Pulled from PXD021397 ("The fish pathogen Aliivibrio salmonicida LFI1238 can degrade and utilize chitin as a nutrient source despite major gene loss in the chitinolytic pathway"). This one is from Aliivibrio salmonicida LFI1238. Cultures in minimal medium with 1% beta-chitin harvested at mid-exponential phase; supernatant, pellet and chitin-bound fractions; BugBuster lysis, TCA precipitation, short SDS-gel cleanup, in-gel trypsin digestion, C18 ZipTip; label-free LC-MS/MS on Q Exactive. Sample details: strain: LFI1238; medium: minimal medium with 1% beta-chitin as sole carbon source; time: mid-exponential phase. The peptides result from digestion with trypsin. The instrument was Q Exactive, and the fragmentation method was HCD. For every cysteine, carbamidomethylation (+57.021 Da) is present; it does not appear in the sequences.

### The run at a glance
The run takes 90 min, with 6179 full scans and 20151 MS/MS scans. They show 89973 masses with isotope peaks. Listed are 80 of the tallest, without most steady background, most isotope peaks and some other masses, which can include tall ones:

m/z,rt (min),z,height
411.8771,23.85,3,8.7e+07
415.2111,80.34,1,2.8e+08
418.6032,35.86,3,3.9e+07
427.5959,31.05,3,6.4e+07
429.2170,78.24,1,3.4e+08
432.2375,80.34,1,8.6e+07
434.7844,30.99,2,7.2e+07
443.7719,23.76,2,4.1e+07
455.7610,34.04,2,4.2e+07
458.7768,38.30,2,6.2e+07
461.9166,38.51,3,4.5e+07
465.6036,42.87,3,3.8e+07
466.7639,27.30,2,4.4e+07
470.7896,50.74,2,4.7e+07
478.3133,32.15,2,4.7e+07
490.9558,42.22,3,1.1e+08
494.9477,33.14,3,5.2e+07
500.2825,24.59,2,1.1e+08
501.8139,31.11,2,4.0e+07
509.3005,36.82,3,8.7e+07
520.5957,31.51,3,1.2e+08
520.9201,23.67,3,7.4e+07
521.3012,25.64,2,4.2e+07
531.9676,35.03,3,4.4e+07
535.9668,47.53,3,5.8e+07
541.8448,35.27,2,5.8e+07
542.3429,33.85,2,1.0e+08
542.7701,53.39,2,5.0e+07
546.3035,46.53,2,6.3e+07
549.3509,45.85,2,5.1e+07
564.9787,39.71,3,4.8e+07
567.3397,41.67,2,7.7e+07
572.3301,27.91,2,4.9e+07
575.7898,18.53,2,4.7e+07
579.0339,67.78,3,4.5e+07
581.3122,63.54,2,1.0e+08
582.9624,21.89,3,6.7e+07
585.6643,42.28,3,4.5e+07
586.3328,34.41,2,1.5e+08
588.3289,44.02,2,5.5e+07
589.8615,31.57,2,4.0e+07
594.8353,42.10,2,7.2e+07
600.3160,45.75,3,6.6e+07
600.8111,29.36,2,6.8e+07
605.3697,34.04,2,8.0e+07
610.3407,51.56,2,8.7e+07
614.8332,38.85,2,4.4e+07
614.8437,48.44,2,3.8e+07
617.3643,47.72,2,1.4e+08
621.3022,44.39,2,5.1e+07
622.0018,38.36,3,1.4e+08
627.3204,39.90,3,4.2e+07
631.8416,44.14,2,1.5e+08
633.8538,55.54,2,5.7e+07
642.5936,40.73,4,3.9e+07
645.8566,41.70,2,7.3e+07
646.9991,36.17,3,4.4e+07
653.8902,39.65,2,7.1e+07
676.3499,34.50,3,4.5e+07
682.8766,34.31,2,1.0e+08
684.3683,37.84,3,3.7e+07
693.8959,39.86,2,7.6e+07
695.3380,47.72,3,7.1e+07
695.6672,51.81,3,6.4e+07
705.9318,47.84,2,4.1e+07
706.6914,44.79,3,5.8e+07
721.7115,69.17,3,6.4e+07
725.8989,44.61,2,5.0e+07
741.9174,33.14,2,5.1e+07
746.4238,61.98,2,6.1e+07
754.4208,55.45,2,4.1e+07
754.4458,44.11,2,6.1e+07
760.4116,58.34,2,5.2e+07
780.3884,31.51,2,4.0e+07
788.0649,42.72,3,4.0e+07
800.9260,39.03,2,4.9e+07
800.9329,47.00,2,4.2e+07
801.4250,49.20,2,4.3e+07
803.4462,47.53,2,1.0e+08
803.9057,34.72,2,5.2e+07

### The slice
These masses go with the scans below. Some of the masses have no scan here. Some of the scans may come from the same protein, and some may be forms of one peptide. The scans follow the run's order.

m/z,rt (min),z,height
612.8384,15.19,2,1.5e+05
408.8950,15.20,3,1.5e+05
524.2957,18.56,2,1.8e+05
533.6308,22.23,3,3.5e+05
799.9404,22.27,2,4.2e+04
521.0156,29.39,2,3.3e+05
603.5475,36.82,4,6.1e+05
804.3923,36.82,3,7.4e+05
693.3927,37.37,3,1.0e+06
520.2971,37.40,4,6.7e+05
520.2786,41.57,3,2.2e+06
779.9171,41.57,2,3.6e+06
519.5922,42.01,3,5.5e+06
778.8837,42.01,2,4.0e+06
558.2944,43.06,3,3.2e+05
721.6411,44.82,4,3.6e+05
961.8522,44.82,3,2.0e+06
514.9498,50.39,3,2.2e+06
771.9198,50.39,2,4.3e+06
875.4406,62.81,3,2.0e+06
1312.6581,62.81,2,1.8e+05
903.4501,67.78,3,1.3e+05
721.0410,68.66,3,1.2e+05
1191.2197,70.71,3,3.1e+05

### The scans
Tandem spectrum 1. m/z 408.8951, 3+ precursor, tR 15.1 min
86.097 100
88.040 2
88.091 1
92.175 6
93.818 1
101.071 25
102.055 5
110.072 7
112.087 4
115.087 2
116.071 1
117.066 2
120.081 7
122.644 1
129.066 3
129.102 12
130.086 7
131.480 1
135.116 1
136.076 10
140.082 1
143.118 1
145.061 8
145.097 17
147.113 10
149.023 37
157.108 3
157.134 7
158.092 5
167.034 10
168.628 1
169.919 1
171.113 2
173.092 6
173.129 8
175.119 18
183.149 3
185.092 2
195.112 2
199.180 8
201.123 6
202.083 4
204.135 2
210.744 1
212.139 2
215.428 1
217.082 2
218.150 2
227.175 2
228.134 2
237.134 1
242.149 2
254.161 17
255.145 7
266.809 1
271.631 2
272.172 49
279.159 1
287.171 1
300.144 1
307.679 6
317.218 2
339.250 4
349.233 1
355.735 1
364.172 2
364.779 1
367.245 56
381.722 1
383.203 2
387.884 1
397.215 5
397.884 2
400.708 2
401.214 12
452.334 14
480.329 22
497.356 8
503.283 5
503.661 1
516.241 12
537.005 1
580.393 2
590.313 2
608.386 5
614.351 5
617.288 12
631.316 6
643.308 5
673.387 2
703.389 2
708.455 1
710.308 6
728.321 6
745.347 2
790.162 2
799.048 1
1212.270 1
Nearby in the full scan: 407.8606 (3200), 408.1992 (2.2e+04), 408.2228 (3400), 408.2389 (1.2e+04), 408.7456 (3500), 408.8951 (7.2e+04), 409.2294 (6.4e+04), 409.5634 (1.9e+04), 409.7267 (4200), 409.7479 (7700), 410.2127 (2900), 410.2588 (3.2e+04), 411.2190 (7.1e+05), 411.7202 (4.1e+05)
Shortlist:
* RPLLQTDEPR, probability 0.99
Fragment annotation: 86.10 = Imm-L/I | 88.04 = Imm-D | 101.07 = Imm-Q | 102.06 = Imm-E | 112.09 = Imm-R-NH3 | 157.11 = y1-H2O | 158.09 = y1-NH3 | 175.12 = y1 | 199.18 = LL-CO internal | 217.08 = TD internal | 227.18 = LL internal | 237.13 = b2-NH3 | 242.15 = LQ internal | 254.16 = b2 | 255.15 = y2-NH3 | 272.17 = y2 | 300.14 = y5-H2O(2+) | 339.25 = a3 | 349.23 = b3-H2O | 364.17 = y6-H2O(2+) | 367.25 = b3 | 383.20 = y3-H2O | 401.21 = y3 | 452.33 = a4 | 480.33 = b4 | 516.24 = y4 | 580.39 = a5 | 608.39 = b5 | 617.29 = y5 | 728.32 = y6-NH3 | 745.35 = y6

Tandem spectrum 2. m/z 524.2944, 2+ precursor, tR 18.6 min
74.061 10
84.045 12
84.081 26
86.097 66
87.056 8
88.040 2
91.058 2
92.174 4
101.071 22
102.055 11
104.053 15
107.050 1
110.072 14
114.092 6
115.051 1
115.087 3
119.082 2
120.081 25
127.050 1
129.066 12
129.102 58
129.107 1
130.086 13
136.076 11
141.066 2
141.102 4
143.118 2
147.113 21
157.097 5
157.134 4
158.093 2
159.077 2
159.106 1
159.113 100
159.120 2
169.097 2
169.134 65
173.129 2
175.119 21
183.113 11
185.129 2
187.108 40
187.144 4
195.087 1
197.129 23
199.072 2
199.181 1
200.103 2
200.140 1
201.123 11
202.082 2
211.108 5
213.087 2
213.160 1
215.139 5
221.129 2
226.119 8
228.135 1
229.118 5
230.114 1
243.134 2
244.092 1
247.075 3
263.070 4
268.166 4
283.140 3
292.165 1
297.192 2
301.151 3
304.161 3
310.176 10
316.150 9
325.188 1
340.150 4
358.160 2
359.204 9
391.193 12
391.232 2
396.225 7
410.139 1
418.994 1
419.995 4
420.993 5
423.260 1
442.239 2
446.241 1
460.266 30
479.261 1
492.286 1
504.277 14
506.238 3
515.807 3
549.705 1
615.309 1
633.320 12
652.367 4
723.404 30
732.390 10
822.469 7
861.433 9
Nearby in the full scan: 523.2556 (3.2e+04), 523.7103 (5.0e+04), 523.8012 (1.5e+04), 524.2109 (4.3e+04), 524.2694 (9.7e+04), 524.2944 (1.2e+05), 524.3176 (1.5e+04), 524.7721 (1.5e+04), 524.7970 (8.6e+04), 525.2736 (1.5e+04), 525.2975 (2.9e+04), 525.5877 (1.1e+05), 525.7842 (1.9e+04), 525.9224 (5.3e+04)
Shortlist:
* GAPVAQTLYK, probability 0.99
Fragment annotation: 74.06 = Imm-T | 84.05 = Imm-Q-NH3 | 84.08 = Imm-K-NH3 | 86.10 = Imm-L/I | 101.07 = a2 | 129.07 = b2 | 129.10 = y1-H2O | 130.09 = y1-NH3 | 136.08 = Imm-Y | 147.11 = y1 | 226.12 = b3 | 268.17 = APV internal | 283.14 = AQT-H2O internal | 292.17 = y2-H2O | 297.19 = a4 | 301.15 = AQT internal | 310.18 = y2 | 325.19 = b4 | 396.23 = b5 | 423.26 = y3 | 460.27 = y8(2+) | 652.37 = y5 | 723.40 = y6 | 822.47 = y7

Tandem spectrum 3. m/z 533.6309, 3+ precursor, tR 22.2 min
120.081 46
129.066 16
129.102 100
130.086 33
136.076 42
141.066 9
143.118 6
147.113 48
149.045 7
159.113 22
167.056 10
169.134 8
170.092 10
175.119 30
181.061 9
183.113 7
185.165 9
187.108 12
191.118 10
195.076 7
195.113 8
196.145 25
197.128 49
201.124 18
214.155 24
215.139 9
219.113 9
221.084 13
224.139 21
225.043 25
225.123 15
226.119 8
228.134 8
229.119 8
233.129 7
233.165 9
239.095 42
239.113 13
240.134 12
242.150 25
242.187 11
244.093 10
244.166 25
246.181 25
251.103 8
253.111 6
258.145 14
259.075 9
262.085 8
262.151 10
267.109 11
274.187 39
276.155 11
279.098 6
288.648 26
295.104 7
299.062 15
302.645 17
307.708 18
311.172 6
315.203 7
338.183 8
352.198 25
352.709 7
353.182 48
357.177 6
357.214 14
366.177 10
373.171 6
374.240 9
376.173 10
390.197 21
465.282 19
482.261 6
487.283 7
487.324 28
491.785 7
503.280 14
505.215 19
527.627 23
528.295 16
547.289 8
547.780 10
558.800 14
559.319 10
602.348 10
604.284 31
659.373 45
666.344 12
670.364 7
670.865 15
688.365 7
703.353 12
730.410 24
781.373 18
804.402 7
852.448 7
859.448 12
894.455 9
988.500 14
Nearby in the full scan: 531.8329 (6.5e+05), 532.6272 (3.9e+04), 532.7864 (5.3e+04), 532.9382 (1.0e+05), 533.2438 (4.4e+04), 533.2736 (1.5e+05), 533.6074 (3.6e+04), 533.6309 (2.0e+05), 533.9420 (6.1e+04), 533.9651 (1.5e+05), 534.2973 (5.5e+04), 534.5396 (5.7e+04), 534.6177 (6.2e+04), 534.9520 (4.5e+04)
Shortlist:
* QLQLKEEAGDLQVK, probability 0.99
Fragment annotation: 129.10 = y1-H2O | 130.09 = y1-NH3 | 147.11 = y1 | 214.16 = a2 | 224.14 = b2-H2O | 225.12 = b2-NH3 | 242.15 = b2 | 244.09 = AGD internal | 244.17 = y4(2+) | 246.18 = y2 | 352.20 = b3-H2O | 353.18 = b3-NH3 | 357.18 = DLQ internal | 357.21 = y3-NH3 | 374.24 = y3 | 465.28 = b4-H2O | 487.32 = y4 | 527.63 = parent-H2O(3+) | 547.78 = b10-H2O(2+) | 558.80 = y10(2+) | 602.35 = y5 | 659.37 = y6 | 670.36 = y12-H2O(2+) | 730.41 = y7 | 852.45 = b7-NH3 | 859.45 = y8 | 988.50 = y9
Probably mixed in: THHEVVLDYLNEK (3+, m/z 532.94): 239.11 = b2 | 276.16 = y2 | 376.17 = b3 | 390.20 = y3 | 503.28 = y4 | 505.22 = b4 | 604.28 = b5 | 666.34 = y5 | 703.35 = b6 | 781.37 = y6 | 894.46 = y7

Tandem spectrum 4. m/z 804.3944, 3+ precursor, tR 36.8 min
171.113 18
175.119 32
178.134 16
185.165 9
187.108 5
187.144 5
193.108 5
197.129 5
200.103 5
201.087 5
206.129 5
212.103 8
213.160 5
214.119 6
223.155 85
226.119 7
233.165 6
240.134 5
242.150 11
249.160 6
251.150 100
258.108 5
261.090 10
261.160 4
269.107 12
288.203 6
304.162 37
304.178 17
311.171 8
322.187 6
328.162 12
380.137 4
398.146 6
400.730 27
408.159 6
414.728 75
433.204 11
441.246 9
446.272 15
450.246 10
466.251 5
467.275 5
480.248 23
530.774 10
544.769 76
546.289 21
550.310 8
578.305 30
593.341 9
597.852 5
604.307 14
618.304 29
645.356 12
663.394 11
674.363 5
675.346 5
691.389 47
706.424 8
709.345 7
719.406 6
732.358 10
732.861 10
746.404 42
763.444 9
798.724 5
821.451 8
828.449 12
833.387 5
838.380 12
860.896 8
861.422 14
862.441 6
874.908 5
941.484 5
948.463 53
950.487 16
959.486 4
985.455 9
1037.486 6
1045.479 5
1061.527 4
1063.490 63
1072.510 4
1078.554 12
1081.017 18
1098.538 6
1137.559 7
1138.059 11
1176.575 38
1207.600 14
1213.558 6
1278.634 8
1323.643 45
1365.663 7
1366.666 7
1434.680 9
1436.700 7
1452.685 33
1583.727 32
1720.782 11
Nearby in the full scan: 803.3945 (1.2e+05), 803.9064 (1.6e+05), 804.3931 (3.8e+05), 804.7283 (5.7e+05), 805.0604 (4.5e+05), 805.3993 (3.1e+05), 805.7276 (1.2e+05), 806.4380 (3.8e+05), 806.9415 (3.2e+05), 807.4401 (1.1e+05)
Shortlist:
* HLAQQLHMEFLDSDTVIEER, probability 0.99
Fragment annotation: 175.12 = y1 | 185.17 = VI-CO internal | 200.10 = AQ internal | 213.16 = VI internal | 223.16 = a2 | 233.17 = FL-CO internal | 242.15 = QL internal | 251.15 = b2 | 261.09 = ME internal | 261.16 = FL internal | 269.11 = HM internal | 304.16 = y2 | 304.18 = b3-H2O | 322.19 = b3 | 328.16 = AQQ internal | 408.16 = MEF internal | 414.73 = b7(2+) | 433.20 = y3 | 441.25 = LAQQ internal | 450.25 = b4 | 480.25 = b8(2+) | 544.77 = b9(2+) | 546.29 = y4 | 550.31 = a5 | 578.31 = b5 | 618.30 = b10(2+) | 645.36 = y5 | 663.39 = a6 | 674.36 = b6-NH3 | 691.39 = b6 | 732.36 = b12(2+) | 732.86 = b12(2+) isotope | 746.40 = y6 | 798.72 = parent-NH3(3+) | 828.45 = b7 | 833.39 = b14(2+) | 860.90 = y14(2+) | 874.91 = b15-H2O(2+) | 941.48 = b8-H2O | 948.46 = y8 | 959.49 = b8 | 1063.49 = y9 | 1072.51 = y18-NH3(2+) | 1081.02 = y18(2+) | 1137.56 = y19(2+) | 1138.06 = y19(2+) isotope | 1176.58 = y10 | 1323.64 = y11 | 1434.68 = y12-H2O | 1452.69 = y12 | 1583.73 = y13 | 1720.78 = y14

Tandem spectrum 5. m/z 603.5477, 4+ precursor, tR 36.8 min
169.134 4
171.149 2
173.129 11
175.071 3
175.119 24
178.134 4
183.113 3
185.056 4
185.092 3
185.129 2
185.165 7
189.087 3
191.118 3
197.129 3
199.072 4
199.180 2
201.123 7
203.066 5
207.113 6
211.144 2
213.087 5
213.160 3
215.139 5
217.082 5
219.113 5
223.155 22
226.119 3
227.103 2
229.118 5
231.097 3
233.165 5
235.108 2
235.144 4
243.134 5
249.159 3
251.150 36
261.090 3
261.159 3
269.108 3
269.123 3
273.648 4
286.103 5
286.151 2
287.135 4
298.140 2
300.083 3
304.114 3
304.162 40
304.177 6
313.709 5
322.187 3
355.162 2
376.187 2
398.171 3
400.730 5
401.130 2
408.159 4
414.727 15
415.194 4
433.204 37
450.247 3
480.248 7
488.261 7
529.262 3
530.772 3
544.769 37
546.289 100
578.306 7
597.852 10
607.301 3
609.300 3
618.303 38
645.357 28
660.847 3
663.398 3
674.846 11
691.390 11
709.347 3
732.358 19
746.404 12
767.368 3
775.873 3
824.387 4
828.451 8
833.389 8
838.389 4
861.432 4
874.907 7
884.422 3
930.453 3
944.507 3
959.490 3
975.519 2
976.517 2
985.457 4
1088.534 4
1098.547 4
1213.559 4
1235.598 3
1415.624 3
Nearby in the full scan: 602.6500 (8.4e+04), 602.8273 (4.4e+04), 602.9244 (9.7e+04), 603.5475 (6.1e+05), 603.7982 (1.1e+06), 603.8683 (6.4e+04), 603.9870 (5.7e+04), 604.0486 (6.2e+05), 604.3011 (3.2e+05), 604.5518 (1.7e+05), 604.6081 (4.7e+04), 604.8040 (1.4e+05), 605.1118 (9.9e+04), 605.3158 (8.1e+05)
The same neutral mass as scan 4, at another charge and at about the same time. Shared peaks include that scan's b12(2+), b14(2+), y1, y2, y3, y4, y5 and y6.
Shortlist:
* HLAQQLHMEFLDSDTVIEER, probability 0.99
Fragment annotation: 173.13 = TV-CO internal | 175.07 = DS-CO internal | 175.12 = y1 | 183.11 = TV-H2O internal | 185.06 = DS-H2O internal | 185.13 = LA internal | 185.17 = VI-CO internal | 189.09 = DT-CO internal | 199.07 = DT-H2O internal | 201.12 = TV internal | 203.07 = DS internal | 213.16 = VI internal | 215.14 = IE-CO internal | 217.08 = DT internal | 223.16 = a2 | 229.12 = LD internal | 233.17 = FL-CO internal | 243.13 = IE internal | 251.15 = b2 | 261.09 = ME internal | 261.16 = FL internal | 269.11 = HM internal | 273.65 = y4(2+) | 286.10 = SDT-H2O internal | 286.15 = y2-H2O | 287.14 = y2-NH3 | 304.11 = SDT internal | 304.16 = y2 | 304.18 = b3-H2O | 322.19 = b3 | 376.19 = FLD internal | 408.16 = MEF internal | 414.73 = b7(2+) | 415.19 = y3-H2O | 433.20 = y3 | 450.25 = b4 | 480.25 = b8(2+) | 529.26 = y4-NH3 | 544.77 = b9(2+) | 546.29 = y4 | 578.31 = b5 | 609.30 = b10-H2O(2+) | 618.30 = b10(2+) | 645.36 = y5 | 663.40 = a6 | 674.85 = b11(2+) | 691.39 = b6 | 732.36 = b12(2+) | 746.40 = y6 | 767.37 = b13-NH3(2+) | 775.87 = b13(2+) | 824.39 = b14-H2O(2+) | 828.45 = b7 | 833.39 = b14(2+) | 861.43 = y7 | 874.91 = b15-H2O(2+) | 930.45 = y8-H2O | 959.49 = b8 | 1088.53 = b9 | 1235.60 = b10

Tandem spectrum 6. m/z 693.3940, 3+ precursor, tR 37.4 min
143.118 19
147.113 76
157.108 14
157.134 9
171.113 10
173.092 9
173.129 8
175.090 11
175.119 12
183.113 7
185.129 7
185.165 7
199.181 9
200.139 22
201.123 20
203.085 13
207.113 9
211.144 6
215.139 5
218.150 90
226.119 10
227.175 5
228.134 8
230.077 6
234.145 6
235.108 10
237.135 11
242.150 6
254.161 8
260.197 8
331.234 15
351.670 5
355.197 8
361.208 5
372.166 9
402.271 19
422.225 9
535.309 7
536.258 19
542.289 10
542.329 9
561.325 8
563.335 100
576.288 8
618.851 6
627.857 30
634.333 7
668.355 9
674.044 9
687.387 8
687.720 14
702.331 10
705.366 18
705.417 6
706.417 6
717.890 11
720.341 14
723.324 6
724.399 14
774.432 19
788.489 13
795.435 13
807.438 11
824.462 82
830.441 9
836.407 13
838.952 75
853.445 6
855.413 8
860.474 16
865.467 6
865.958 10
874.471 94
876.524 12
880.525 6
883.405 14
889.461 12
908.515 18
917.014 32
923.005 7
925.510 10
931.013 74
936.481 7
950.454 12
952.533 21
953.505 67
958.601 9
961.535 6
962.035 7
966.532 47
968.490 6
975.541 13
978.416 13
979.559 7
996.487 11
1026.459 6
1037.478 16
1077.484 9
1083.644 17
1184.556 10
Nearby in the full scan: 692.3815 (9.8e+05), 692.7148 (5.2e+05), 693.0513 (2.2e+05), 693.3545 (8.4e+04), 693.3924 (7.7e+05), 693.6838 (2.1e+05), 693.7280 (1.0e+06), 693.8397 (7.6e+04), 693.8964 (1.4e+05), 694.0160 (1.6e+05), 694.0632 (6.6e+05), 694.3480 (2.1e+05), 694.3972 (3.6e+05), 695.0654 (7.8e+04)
Shortlist:
* RPLLQTDEPREVLEALAK, probability 0.99
Fragment annotation: 147.11 = y1 | 157.13 = AL-CO internal | 175.12 = b3-H2O(2+) | 185.13 = AL internal | 199.18 = LL-CO internal | 200.14 = y2-H2O | 201.12 = y2-NH3 | 211.14 = PL internal | 218.15 = y2 | 227.18 = LL internal | 237.14 = b2-NH3 | 242.15 = LQ internal | 254.16 = b2 | 331.23 = y3 | 402.27 = y4 | 563.34 = y10(2+) | 618.85 = y11-H2O(2+) | 627.86 = y11(2+) | 668.36 = b11(2+) | 687.39 = parent-H2O(3+) | 687.72 = parent-NH3(3+) | 717.89 = b12(2+) | 724.40 = PREVLE internal | 774.43 = b13(2+) | 807.44 = b7-NH3 | 824.46 = b7 | 830.44 = b14-NH3(2+) | 838.95 = b14(2+) | 865.47 = b15-H2O(2+) | 865.96 = b15-NH3(2+) | 874.47 = b15(2+) | 925.51 = a8 | 931.01 = b16(2+) | 936.48 = b8-NH3 | 952.53 = y17-H2O(2+) | 953.51 = b8 | 961.54 = y17(2+) | 962.04 = y17(2+) isotope | 966.53 = b17(2+)
Probably mixed in: AMFSNMACSLVR (2+, m/z 693.82): 203.09 = b2 | 634.33 = y5 | 836.41 = y7 | 950.45 = y8 | 1184.56 = y10

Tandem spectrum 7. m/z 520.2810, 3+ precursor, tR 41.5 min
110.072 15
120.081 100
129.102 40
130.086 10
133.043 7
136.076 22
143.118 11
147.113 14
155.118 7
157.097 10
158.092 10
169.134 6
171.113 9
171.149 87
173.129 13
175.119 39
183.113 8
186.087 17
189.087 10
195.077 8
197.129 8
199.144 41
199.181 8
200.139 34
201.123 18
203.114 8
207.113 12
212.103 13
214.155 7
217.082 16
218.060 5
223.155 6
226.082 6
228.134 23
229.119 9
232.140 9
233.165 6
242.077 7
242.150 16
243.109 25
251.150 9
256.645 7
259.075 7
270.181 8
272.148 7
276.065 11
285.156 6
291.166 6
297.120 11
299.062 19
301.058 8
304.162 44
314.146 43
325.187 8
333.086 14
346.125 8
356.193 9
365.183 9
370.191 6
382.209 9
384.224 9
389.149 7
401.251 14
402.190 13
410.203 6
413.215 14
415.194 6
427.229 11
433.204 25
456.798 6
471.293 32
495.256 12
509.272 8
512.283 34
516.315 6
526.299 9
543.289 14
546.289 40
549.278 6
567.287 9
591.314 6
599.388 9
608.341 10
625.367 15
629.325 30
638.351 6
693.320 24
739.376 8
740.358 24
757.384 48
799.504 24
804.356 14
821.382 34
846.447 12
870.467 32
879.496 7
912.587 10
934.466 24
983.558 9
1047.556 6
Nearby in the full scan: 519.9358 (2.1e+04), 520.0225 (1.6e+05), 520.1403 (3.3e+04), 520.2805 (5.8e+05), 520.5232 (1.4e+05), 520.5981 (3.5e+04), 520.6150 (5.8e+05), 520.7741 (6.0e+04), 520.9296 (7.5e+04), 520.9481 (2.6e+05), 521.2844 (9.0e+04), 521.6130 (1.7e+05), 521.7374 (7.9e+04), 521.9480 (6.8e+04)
Shortlist:
* VVANQIIQM[Oxidation]LEER, probability 0.99
Fragment annotation: 158.09 = y1-NH3 | 171.15 = a2 | 175.12 = y1 | 199.14 = b2 | 270.18 = b3 | 285.16 = VAN internal | 304.16 = y2 | 314.15 = ANQ internal | 356.19 = NQI internal | 384.22 = b4 | 402.19 = y6-H2O(2+) | 413.22 = VANQ internal | 415.19 = y3-H2O | 427.23 = ANQI internal | 433.20 = y3 | 495.26 = b5-NH3 | 512.28 = b5 | 546.29 = y4 | 608.34 = b6-NH3 | 625.37 = b6 | 629.33 = y5-CH4SO | 693.32 = y5 | 757.38 = y6-CH4SO | 804.36 = y6-NH3 | 821.38 = y6 | 870.47 = y7-CH4SO | 934.47 = y7 | 983.56 = y8-CH4SO | 1047.56 = y8

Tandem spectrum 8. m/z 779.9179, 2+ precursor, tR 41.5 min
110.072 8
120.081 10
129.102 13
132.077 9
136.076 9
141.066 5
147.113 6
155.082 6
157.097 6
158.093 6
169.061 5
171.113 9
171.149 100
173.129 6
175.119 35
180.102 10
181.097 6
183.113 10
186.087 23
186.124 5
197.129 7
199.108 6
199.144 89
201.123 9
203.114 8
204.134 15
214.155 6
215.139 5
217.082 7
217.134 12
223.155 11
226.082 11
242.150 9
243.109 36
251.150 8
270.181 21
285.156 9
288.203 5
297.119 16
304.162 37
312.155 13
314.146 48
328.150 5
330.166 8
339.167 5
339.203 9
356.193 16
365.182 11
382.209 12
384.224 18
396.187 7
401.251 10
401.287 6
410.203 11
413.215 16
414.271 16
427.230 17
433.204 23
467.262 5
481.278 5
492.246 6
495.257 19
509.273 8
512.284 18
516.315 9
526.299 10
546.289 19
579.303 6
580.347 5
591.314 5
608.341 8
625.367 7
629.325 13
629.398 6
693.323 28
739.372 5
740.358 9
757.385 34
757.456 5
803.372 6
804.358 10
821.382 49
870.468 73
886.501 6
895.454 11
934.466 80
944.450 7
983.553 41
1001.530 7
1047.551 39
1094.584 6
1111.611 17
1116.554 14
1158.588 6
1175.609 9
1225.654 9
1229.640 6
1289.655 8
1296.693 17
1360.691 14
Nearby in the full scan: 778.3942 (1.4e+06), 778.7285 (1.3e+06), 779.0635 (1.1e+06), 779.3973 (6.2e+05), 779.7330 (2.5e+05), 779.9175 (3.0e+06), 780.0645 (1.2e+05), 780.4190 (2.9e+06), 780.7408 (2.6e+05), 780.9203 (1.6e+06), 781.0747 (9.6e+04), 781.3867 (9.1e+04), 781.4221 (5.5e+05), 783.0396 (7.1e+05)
Same neutral mass as scan 7, in a different charge state and at about the same time. Shared peaks include scan 7's y1, y2, y3, y4, y5, y6, y7 and y8.
Shortlist:
* VVANQIIQM[Oxidation]LEER, probability 0.99
Fragment annotation: 158.09 = y1-NH3 | 171.11 = VA internal | 171.15 = a2 | 175.12 = y1 | 186.09 = AN internal | 199.14 = b2 | 214.16 = QI-CO internal | 242.15 = QI internal | 243.11 = NQ internal | 270.18 = b3 | 285.16 = VAN internal | 304.16 = y2 | 314.15 = ANQ internal | 356.19 = NQI internal | 384.22 = b4 | 413.22 = VANQ internal | 427.23 = ANQI internal | 433.20 = y3 | 495.26 = b5-NH3 | 512.28 = b5 | 546.29 = y4 | 579.30 = y9-H2O(2+) | 608.34 = b6-NH3 | 625.37 = b6 | 629.33 = y5-CH4SO | 693.32 = y5 | 757.39 = y6-CH4SO | 803.37 = y6-H2O | 804.36 = y6-NH3 | 821.38 = y6 | 870.47 = y7-CH4SO | 934.47 = y7 | 983.55 = y8-CH4SO | 1047.55 = y8 | 1111.61 = y9-CH4SO | 1158.59 = y9-NH3 | 1175.61 = y9 | 1225.65 = y10-CH4SO | 1289.66 = y10 | 1296.69 = y11-CH4SO | 1360.69 = y11

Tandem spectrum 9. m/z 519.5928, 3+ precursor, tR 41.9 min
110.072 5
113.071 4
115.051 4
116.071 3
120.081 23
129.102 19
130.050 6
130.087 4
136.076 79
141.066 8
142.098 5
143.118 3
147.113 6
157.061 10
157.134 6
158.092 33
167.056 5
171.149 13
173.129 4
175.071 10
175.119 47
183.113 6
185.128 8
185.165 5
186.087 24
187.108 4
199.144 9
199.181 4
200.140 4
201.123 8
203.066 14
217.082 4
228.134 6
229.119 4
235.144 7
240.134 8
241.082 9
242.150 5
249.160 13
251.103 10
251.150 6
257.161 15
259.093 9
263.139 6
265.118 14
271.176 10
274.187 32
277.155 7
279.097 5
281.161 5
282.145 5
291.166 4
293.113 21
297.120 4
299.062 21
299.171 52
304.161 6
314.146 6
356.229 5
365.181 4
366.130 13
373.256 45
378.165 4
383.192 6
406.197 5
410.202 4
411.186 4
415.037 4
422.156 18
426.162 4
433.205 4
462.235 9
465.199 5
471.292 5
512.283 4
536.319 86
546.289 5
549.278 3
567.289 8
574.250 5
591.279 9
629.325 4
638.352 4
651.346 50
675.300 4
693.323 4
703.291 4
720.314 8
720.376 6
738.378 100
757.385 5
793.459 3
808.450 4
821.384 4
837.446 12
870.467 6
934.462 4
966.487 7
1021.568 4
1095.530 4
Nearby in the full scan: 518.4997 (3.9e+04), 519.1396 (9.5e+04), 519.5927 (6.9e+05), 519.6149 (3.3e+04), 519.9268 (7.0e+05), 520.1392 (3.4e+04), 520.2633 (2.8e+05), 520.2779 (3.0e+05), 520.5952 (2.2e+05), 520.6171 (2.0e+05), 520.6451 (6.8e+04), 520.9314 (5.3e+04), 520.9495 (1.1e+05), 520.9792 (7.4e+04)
Shortlist:
* NALYEEVSDYVVR, probability 0.99
Fragment annotation: 136.08 = Imm-Y | 157.13 = AL-CO internal | 158.09 = a2 | 175.07 = SD-CO internal | 175.12 = y1 | 185.13 = AL internal | 186.09 = b2 | 187.11 = VS internal | 201.12 = EV-CO internal | 203.07 = SD internal | 229.12 = EV internal | 235.14 = YV-CO internal | 241.08 = EE-H2O internal | 249.16 = LY-CO internal | 251.10 = DY-CO internal | 257.16 = y2-NH3 | 259.09 = EE internal | 263.14 = YV internal | 265.12 = YE-CO internal | 271.18 = a3 | 274.19 = y2 | 277.16 = LY internal | 279.10 = DY internal | 281.16 = b3-H2O | 282.15 = b3-NH3 | 293.11 = YE internal | 299.17 = b3 | 356.23 = y3-NH3 | 366.13 = SDY internal | 373.26 = y3 | 378.17 = DYV internal | 406.20 = LYE internal | 422.16 = YEE internal | 462.24 = b4 | 465.20 = VSDY internal | 536.32 = y4 | 574.25 = b5-NH3 | 591.28 = b5 | 651.35 = y5 | 703.29 = b6-NH3 | 720.31 = b6 | 738.38 = y6 | 837.45 = y7 | 966.49 = y8 | 1095.53 = y9
Probably mixed in: VVANQIIQM[Oxidation]LEER (3+, m/z 520.28): 199.14 = b2 | 304.16 = y2 | 433.21 = y3 | 512.28 = b5 | 546.29 = y4 | 693.32 = y5 | 821.38 = y6 | 934.46 = y7

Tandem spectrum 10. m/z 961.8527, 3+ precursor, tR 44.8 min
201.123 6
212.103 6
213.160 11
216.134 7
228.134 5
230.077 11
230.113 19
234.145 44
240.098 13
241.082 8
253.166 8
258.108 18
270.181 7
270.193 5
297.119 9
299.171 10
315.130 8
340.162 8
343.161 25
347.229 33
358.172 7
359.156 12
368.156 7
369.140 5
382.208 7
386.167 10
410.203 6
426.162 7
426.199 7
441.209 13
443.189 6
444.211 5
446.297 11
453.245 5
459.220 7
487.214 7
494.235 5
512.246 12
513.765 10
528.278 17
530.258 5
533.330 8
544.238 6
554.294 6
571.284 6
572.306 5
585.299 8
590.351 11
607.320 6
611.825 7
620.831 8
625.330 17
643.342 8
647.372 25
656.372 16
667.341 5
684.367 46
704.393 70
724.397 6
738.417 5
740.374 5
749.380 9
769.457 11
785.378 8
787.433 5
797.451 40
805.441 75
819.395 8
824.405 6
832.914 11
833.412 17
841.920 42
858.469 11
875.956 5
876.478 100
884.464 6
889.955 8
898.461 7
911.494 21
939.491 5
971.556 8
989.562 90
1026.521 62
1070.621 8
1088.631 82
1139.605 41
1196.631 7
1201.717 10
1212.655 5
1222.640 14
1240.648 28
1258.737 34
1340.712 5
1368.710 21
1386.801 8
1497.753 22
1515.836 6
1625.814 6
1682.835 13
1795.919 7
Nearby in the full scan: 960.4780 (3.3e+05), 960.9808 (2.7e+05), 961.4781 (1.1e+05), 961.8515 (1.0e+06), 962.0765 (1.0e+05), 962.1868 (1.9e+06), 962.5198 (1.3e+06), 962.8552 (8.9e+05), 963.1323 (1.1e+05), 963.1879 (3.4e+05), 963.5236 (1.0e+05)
Shortlist:
* IREEGVINDLTQEQGIVLATGGGSVISK, probability 0.99
Fragment annotation: 201.12 = IS internal | 212.10 = TQ-H2O internal | 213.16 = VI internal | 216.13 = y2-H2O | 228.13 = IN internal | 230.08 = ND internal | 230.11 = TQ internal | 234.15 = y2 | 240.10 = QE-H2O internal | 253.17 = b2-NH3 | 258.11 = QE internal | 270.18 = GVI internal | 270.19 = b2 | 297.12 = EQG-H2O internal | 299.17 = QGI internal | 315.13 = EQG internal | 343.16 = IND internal | 347.23 = y3 | 359.16 = TQE internal | 368.16 = QEQ-H2O internal | 382.21 = b3-NH3 | 386.17 = QEQ internal | 443.19 = QEQG internal | 444.21 = NDLT internal | 446.30 = y4 | 487.21 = TQEQ internal | 513.77 = b9(2+) | 528.28 = b4 | 533.33 = y5 | 585.30 = b5 | 590.35 = y6 | 611.83 = b11-H2O(2+) | 620.83 = b11(2+) | 647.37 = y7 | 656.37 = a6 | 667.34 = b6-NH3 | 684.37 = b6 | 704.39 = y8 | 740.37 = b13-H2O(2+) | 749.38 = b13(2+) | 769.46 = a7 | 787.43 = y9-H2O | 797.45 = b7 | 805.44 = y9 | 832.91 = b15-H2O(2+) | 833.41 = b15-NH3(2+) | 841.92 = b15(2+) | 858.47 = y10-H2O | 876.48 = y10 | 889.96 = b16-NH3(2+) | 898.46 = b16(2+) | 911.49 = b8 | 939.49 = b17-NH3(2+) | 971.56 = y11-H2O | 989.56 = y11 | 1026.52 = b9 | 1070.62 = y12-H2O | 1088.63 = y12 | 1139.61 = b10 | 1201.72 = y13 | 1212.66 = a11 | 1222.64 = b11-H2O | 1240.65 = b11 | 1258.74 = y14 | 1340.71 = a12 | 1368.71 = b12 | 1386.80 = y15 | 1497.75 = b13 | 1515.84 = y16 | 1625.81 = b14 | 1682.84 = b15 | 1795.92 = b16

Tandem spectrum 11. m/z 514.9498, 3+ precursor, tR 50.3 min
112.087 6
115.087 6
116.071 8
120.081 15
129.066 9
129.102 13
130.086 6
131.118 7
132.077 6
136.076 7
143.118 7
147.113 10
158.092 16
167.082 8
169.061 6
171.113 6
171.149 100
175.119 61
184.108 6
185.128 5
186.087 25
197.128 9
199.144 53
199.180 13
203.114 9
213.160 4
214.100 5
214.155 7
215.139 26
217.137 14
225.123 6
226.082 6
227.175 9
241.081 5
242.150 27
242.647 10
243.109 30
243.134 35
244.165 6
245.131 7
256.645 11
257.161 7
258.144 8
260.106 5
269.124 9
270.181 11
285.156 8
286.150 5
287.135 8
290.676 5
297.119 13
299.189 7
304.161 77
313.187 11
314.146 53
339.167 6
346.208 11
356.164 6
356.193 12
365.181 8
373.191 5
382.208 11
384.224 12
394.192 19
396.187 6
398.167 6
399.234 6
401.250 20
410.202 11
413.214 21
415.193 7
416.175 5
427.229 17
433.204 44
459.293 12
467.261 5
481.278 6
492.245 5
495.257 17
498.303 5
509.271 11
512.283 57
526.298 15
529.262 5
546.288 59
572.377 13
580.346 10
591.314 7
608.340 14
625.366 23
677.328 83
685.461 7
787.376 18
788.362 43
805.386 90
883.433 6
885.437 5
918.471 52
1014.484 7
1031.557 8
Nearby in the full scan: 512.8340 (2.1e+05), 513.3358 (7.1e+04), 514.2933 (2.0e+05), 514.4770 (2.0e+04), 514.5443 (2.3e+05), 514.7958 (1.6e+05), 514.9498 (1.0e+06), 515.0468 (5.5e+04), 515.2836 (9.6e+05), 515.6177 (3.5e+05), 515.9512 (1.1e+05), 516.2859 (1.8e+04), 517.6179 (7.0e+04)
Compared with scan 7, the neutral mass is about 15.99 Da lighter. The peaks in common include scan 7's b3, b4, b5, b6, y1, y2, y3 and y4. Moved by the same mass: scan 7's y5 to 677.33, y6 to 805.39, y7 to 918.47, y8 to 1031.56.
Shortlist:
* VVANQIIQMLEER, probability 0.99
Fragment annotation: 112.09 = Imm-R-NH3 | 143.12 = VA-CO internal | 158.09 = y1-NH3 | 171.11 = VA internal | 171.15 = a2 | 175.12 = y1 | 186.09 = AN internal | 199.14 = b2 | 199.18 = II-CO internal | 214.16 = QI-CO internal | 217.14 = ML-CO internal | 227.18 = II internal | 242.15 = QI internal | 243.11 = NQ internal | 245.13 = ML internal | 260.11 = QM internal | 270.18 = b3 | 285.16 = VAN internal | 286.15 = y2-H2O | 287.14 = y2-NH3 | 304.16 = y2 | 314.15 = ANQ internal | 339.17 = y5(2+) | 356.19 = NQI internal | 373.19 = IQM internal | 384.22 = b4 | 394.19 = y6-H2O(2+) | 413.21 = VANQ internal | 415.19 = y3-H2O | 416.18 = y3-NH3 | 427.23 = ANQI internal | 433.20 = y3 | 495.26 = b5-NH3 | 509.27 = parent-NH3(3+) | 512.28 = b5 | 529.26 = y4-NH3 | 546.29 = y4 | 608.34 = b6-NH3 | 625.37 = b6 | 677.33 = y5 | 787.38 = y6-H2O | 788.36 = y6-NH3 | 805.39 = y6 | 918.47 = y7 | 1031.56 = y8
Probably mixed in: IELDSGRVEQELILLAQK (4+, m/z 514.29): 147.11 = y1 | 243.13 = b2 | 346.21 = y3 | 459.29 = y4 | 572.38 = y5 | 685.46 = y6

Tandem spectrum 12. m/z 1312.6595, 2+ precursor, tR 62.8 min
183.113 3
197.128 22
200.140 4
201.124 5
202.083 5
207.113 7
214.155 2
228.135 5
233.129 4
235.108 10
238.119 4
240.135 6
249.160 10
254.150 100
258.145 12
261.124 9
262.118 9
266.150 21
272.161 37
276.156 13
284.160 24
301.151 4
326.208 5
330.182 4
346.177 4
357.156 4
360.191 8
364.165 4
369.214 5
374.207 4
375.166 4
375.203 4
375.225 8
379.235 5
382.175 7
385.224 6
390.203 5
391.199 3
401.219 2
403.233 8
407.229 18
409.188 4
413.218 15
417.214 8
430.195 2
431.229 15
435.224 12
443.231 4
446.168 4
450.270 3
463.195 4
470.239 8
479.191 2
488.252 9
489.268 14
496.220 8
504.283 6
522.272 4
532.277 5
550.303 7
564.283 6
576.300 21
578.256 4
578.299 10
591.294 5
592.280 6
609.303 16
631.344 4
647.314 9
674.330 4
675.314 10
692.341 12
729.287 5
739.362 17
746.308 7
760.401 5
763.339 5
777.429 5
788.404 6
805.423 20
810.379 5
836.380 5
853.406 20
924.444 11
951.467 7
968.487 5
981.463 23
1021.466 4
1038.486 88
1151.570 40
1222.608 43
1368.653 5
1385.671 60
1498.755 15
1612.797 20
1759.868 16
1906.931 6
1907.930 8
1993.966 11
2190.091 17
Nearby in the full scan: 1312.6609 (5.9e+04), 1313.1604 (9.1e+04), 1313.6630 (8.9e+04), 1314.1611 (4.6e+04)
Shortlist:
* ASLYPVSFFNIYALGGANYSNVEK, probability 0.99
Fragment annotation: 183.11 = SL-H2O internal | 197.13 = PV internal | 200.14 = NI-CO internal | 201.12 = SL internal | 202.08 = SN internal | 207.11 = SF-CO internal | 228.14 = NI internal | 233.13 = YP-CO internal | 235.11 = SF internal | 254.15 = b3-H2O | 258.15 = y2-H2O | 261.12 = YP internal | 262.12 = FN internal | 266.15 = PVS-H2O internal | 272.16 = b3 | 276.16 = y2 | 284.16 = PVS internal | 301.15 = SNV internal | 360.19 = YPV internal | 364.17 = SFF-H2O internal | 374.21 = LYP internal | 375.20 = FNI internal | 375.23 = y3 | 382.18 = SFF internal | 391.20 = NIY internal | 407.23 = a4 | 409.19 = FFN internal | 417.21 = b4-H2O | 430.20 = SNVE internal | 431.23 = PVSF internal | 435.22 = b4 | 479.19 = NYSN internal | 489.27 = y4 | 496.22 = SFFN internal | 504.28 = a5 | 522.27 = FFNI internal | 532.28 = b5 | 576.30 = y5 | 578.30 = PVSFF internal | 631.34 = b6 | 692.34 = PVSFFN internal | 739.36 = y6 | 836.38 = y7-NH3 | 853.41 = y7 | 924.44 = y8 | 981.46 = y9 | 1021.47 = y10-NH3 | 1038.49 = y10 | 1151.57 = y11 | 1222.61 = y12 | 1368.65 = y13-NH3 | 1385.67 = y13 | 1498.76 = y14 | 1612.80 = y15 | 1759.87 = y16 | 1906.93 = y17 | 1907.93 = y17 isotope | 1993.97 = y18 | 2190.09 = y20

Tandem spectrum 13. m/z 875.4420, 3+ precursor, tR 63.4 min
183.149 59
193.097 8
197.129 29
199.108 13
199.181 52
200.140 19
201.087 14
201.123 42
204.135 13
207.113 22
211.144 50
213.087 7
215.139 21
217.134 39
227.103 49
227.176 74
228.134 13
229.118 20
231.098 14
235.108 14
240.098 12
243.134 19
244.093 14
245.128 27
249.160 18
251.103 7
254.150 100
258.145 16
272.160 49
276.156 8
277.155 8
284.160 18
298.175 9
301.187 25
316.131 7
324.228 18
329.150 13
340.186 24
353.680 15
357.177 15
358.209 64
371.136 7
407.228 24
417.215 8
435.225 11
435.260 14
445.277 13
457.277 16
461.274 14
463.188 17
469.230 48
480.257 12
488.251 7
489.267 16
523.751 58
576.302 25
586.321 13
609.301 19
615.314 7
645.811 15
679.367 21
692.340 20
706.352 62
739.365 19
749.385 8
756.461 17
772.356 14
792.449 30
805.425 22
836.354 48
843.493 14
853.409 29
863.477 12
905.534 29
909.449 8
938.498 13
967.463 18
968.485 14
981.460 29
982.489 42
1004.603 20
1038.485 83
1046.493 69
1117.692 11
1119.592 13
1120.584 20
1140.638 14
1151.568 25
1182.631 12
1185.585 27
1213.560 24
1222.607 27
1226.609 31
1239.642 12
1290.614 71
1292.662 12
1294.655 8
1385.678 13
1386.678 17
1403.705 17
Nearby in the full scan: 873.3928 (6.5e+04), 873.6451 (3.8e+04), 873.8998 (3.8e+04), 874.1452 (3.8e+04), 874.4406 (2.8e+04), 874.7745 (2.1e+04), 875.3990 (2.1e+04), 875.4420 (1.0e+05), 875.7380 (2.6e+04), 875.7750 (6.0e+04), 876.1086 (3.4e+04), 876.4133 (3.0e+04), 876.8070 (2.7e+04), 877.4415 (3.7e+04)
Same neutral mass as scan 12, at another charge. Shared peaks include scan 12's y5, y6, y7, y9, y10, y11, y12 and y13.
Shortlist:
* ASLYPVSFFNIYALGGANYSNVEK, probability 0.99
Fragment annotation: 254.15 = b3-H2O | 258.15 = y2-H2O | 272.16 = b3 | 276.16 = y2 | 407.23 = a4 | 417.22 = b4-H2O | 435.23 = b4 | 489.27 = y4 | 576.30 = y5 | 739.37 = y6 | 853.41 = y7 | 981.46 = y9 | 1038.49 = y10 | 1151.57 = y11 | 1222.61 = y12 | 1239.64 = b11 | 1385.68 = y13 | 1386.68 = y13 isotope

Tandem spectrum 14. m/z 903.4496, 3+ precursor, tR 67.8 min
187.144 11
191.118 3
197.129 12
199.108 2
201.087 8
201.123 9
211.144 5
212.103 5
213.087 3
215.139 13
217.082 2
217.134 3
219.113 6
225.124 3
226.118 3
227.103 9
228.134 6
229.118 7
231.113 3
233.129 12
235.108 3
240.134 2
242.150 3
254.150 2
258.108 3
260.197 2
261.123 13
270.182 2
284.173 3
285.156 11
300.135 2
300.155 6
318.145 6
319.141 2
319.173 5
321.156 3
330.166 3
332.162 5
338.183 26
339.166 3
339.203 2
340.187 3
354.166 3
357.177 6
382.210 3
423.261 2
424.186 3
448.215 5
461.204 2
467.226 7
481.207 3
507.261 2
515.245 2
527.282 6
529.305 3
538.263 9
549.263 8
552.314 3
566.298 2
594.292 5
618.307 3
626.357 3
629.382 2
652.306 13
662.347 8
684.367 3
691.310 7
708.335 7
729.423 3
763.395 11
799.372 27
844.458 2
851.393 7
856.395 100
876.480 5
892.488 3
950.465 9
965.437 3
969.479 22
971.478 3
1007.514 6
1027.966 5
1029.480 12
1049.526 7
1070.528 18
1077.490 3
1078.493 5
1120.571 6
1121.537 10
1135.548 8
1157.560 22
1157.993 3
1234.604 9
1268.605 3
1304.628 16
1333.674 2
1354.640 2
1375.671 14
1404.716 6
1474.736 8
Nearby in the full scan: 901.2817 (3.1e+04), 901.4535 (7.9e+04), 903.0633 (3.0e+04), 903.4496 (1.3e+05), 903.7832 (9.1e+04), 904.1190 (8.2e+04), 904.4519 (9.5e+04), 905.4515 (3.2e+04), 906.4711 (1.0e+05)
Shortlist:
* GLNPYYGLGAEVVAFSTIGFNAEYR, probability 0.99
Fragment annotation: 187.14 = TI-CO internal | 191.12 = AF-CO internal | 197.13 = TI-H2O internal | 201.09 = AE internal | 201.12 = EV-CO internal | 212.10 = NP internal | 215.14 = TI internal | 219.11 = AF internal | 228.13 = LN internal | 229.12 = EV internal | 235.11 = FS internal | 242.15 = LGA internal | 258.11 = GAE internal | 261.12 = y4-NH3(2+) | 270.18 = VVA internal | 285.16 = b3 | 300.16 = AEV internal | 318.15 = y5-NH3(2+) | 319.14 = GFN internal | 321.16 = y2-NH3 | 338.18 = y2 | 357.18 = GAEV internal | 382.21 = b4 | 424.19 = PYY internal | 467.23 = y3 | 481.21 = PYYG internal | 538.26 = y4 | 594.29 = PYYGL internal | 652.31 = y5 | 691.31 = b6-NH3 | 708.34 = b6 | 799.37 = y6 | 856.40 = y7 | 969.48 = y8 | 1070.53 = y9 | 1135.55 = b11 | 1157.56 = y10 | 1234.60 = b12 | 1304.63 = y11 | 1333.67 = b13 | 1375.67 = y12 | 1404.72 = b14 | 1474.74 = y13

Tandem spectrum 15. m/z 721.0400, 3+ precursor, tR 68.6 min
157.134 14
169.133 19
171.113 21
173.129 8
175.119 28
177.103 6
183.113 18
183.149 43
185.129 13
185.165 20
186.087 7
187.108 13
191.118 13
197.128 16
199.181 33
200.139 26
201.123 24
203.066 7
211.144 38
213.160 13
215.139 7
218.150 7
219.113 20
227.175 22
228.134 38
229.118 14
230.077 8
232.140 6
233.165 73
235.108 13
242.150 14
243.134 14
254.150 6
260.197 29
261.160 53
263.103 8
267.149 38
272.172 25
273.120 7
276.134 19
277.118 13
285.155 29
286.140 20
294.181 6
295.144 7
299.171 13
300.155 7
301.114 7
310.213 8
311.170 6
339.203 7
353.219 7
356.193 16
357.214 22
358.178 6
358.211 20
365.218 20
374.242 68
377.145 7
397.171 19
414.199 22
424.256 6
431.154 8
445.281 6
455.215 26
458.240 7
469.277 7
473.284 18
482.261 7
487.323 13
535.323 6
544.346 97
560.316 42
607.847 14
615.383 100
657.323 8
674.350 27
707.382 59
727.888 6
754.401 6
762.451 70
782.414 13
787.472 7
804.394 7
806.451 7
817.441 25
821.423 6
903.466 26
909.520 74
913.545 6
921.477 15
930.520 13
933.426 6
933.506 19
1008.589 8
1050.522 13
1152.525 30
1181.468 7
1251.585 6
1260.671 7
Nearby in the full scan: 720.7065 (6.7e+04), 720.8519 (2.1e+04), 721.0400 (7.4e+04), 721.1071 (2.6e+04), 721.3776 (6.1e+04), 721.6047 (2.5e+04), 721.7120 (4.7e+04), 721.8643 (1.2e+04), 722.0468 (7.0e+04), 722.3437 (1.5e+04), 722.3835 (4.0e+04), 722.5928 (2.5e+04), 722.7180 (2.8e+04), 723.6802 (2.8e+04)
Shortlist:
* FILANDFESDVFFAGLNLK as its M+1 isotope, probability 0.99
Fragment annotation: 233.17 = a2 | 242.15 = AGL internal | 260.20 = y2 | 261.16 = b2 | 276.13 = FAG internal | 285.16 = GLN internal | 299.17 = LAN internal | 301.11 = AND internal | 356.19 = AGLN internal | 357.21 = y3-NH3 | 374.24 = b3 | 377.15 = NDF internal | 414.20 = LAND internal | 445.28 = b4 | 487.32 = y4 | 544.35 = y5 | 615.38 = y6 | 657.32 = b6-NH3 | 674.35 = b6 | 762.45 = y7 | 804.39 = b7-NH3 | 821.42 = b7 | 909.52 = y8 | 1008.59 = y9 | 1152.53 = b10 | 1251.59 = b11

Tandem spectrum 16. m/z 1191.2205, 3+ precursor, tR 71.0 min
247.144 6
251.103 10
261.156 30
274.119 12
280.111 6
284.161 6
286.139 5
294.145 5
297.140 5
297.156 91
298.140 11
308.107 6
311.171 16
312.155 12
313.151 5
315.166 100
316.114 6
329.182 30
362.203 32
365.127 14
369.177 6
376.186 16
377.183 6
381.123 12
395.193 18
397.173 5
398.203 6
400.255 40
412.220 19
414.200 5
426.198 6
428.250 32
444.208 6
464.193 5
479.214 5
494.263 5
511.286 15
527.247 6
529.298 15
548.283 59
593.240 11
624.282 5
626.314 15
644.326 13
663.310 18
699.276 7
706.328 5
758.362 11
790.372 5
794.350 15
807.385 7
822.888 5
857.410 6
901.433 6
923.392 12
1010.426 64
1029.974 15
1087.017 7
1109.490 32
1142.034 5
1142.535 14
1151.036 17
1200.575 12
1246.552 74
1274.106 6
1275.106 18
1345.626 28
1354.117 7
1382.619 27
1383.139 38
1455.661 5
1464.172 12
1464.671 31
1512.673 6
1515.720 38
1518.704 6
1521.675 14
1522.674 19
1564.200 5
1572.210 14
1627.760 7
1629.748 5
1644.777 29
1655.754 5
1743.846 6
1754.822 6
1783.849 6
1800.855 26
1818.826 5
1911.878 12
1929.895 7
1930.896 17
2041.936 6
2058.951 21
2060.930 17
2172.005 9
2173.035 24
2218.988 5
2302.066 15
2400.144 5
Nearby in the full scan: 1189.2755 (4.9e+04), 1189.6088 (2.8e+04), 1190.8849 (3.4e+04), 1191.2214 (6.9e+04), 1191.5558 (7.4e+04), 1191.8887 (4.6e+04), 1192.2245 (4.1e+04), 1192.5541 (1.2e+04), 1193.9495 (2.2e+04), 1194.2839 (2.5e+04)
Shortlist: unknown
Part of the spectrum fits: VTNLTDYGCFVEIEEGVEGLVHVSEMDWTNK (3+, m/z 1190.89): 261.16 = y2 | 315.17 = b3 | 362.20 = y3 | 428.25 = b4 | 529.30 = b5 | 548.28 = y4 | 644.33 = b6 | 663.31 = y5 | 794.35 = y6 | 807.39 = b7 | 923.39 = y7 | 1010.43 = y8 | 1109.49 = y9 | 1246.55 = y10 | 1345.63 = y11 | 1515.72 = y13 | 1644.78 = y14 | 1743.85 = y15 | 1800.86 = y16 | 1929.90 = y17 | 2058.95 = y18 | 2400.14 = y21

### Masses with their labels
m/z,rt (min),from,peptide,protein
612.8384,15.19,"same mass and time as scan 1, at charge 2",RPLLQTDEPR,aroK
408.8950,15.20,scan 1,RPLLQTDEPR,aroK
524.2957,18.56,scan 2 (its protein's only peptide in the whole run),GAPVAQTLYK,hslR (rests on one peptide)
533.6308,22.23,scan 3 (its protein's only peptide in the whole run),QLQLKEEAGDLQVK,Membrane protein (B6ENJ0) (rests on one peptide)
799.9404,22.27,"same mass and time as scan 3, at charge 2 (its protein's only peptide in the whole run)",QLQLKEEAGDLQVK,Membrane protein (B6ENJ0) (rests on one peptide)
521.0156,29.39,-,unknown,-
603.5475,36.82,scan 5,HLAQQLHMEFLDSDTVIEER,aroK
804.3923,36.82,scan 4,HLAQQLHMEFLDSDTVIEER,aroK
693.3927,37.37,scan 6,RPLLQTDEPREVLEALAK,aroK
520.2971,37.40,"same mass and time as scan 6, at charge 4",RPLLQTDEPREVLEALAK,aroK
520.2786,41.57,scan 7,VVANQIIQM[Oxidation]LEER,aroK
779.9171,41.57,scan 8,VVANQIIQM[Oxidation]LEER,aroK
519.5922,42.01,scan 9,NALYEEVSDYVVR,aroK
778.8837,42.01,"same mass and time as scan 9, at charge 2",NALYEEVSDYVVR,aroK
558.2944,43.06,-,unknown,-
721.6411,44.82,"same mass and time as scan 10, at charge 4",IREEGVINDLTQEQGIVLATGGGSVISK,aroK
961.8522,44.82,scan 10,IREEGVINDLTQEQGIVLATGGGSVISK,aroK
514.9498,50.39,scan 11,VVANQIIQMLEER,aroK
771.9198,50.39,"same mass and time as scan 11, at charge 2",VVANQIIQMLEER,aroK
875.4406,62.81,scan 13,ASLYPVSFFNIYALGGANYSNVEK,Outer membrane protein (B6EHE3)
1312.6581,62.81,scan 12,ASLYPVSFFNIYALGGANYSNVEK,Outer membrane protein (B6EHE3)
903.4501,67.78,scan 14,GLNPYYGLGAEVVAFSTIGFNAEYR,Outer membrane protein (B6EHE3)
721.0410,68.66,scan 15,FILANDFESDVFFAGLNLK as its M+1 isotope,Outer membrane protein (B6EHE3)
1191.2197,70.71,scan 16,unknown,-

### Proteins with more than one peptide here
- Scans 1, 4, 5, 6, 7, 8, 9, 10 and 11: 6 peptides of Shikimate kinase (aroK, B6EM43). These scans cover residues 23-42, 61-88, 120-137, 140-152 and 160-172 of its 172 residues.
- Scans 12, 13, 14 and 15: 3 peptides of Outer membrane protein (VSAL_I3038, B6EHE3). These scans cover residues 96-119, 135-159 and 161-179 of its 180 residues.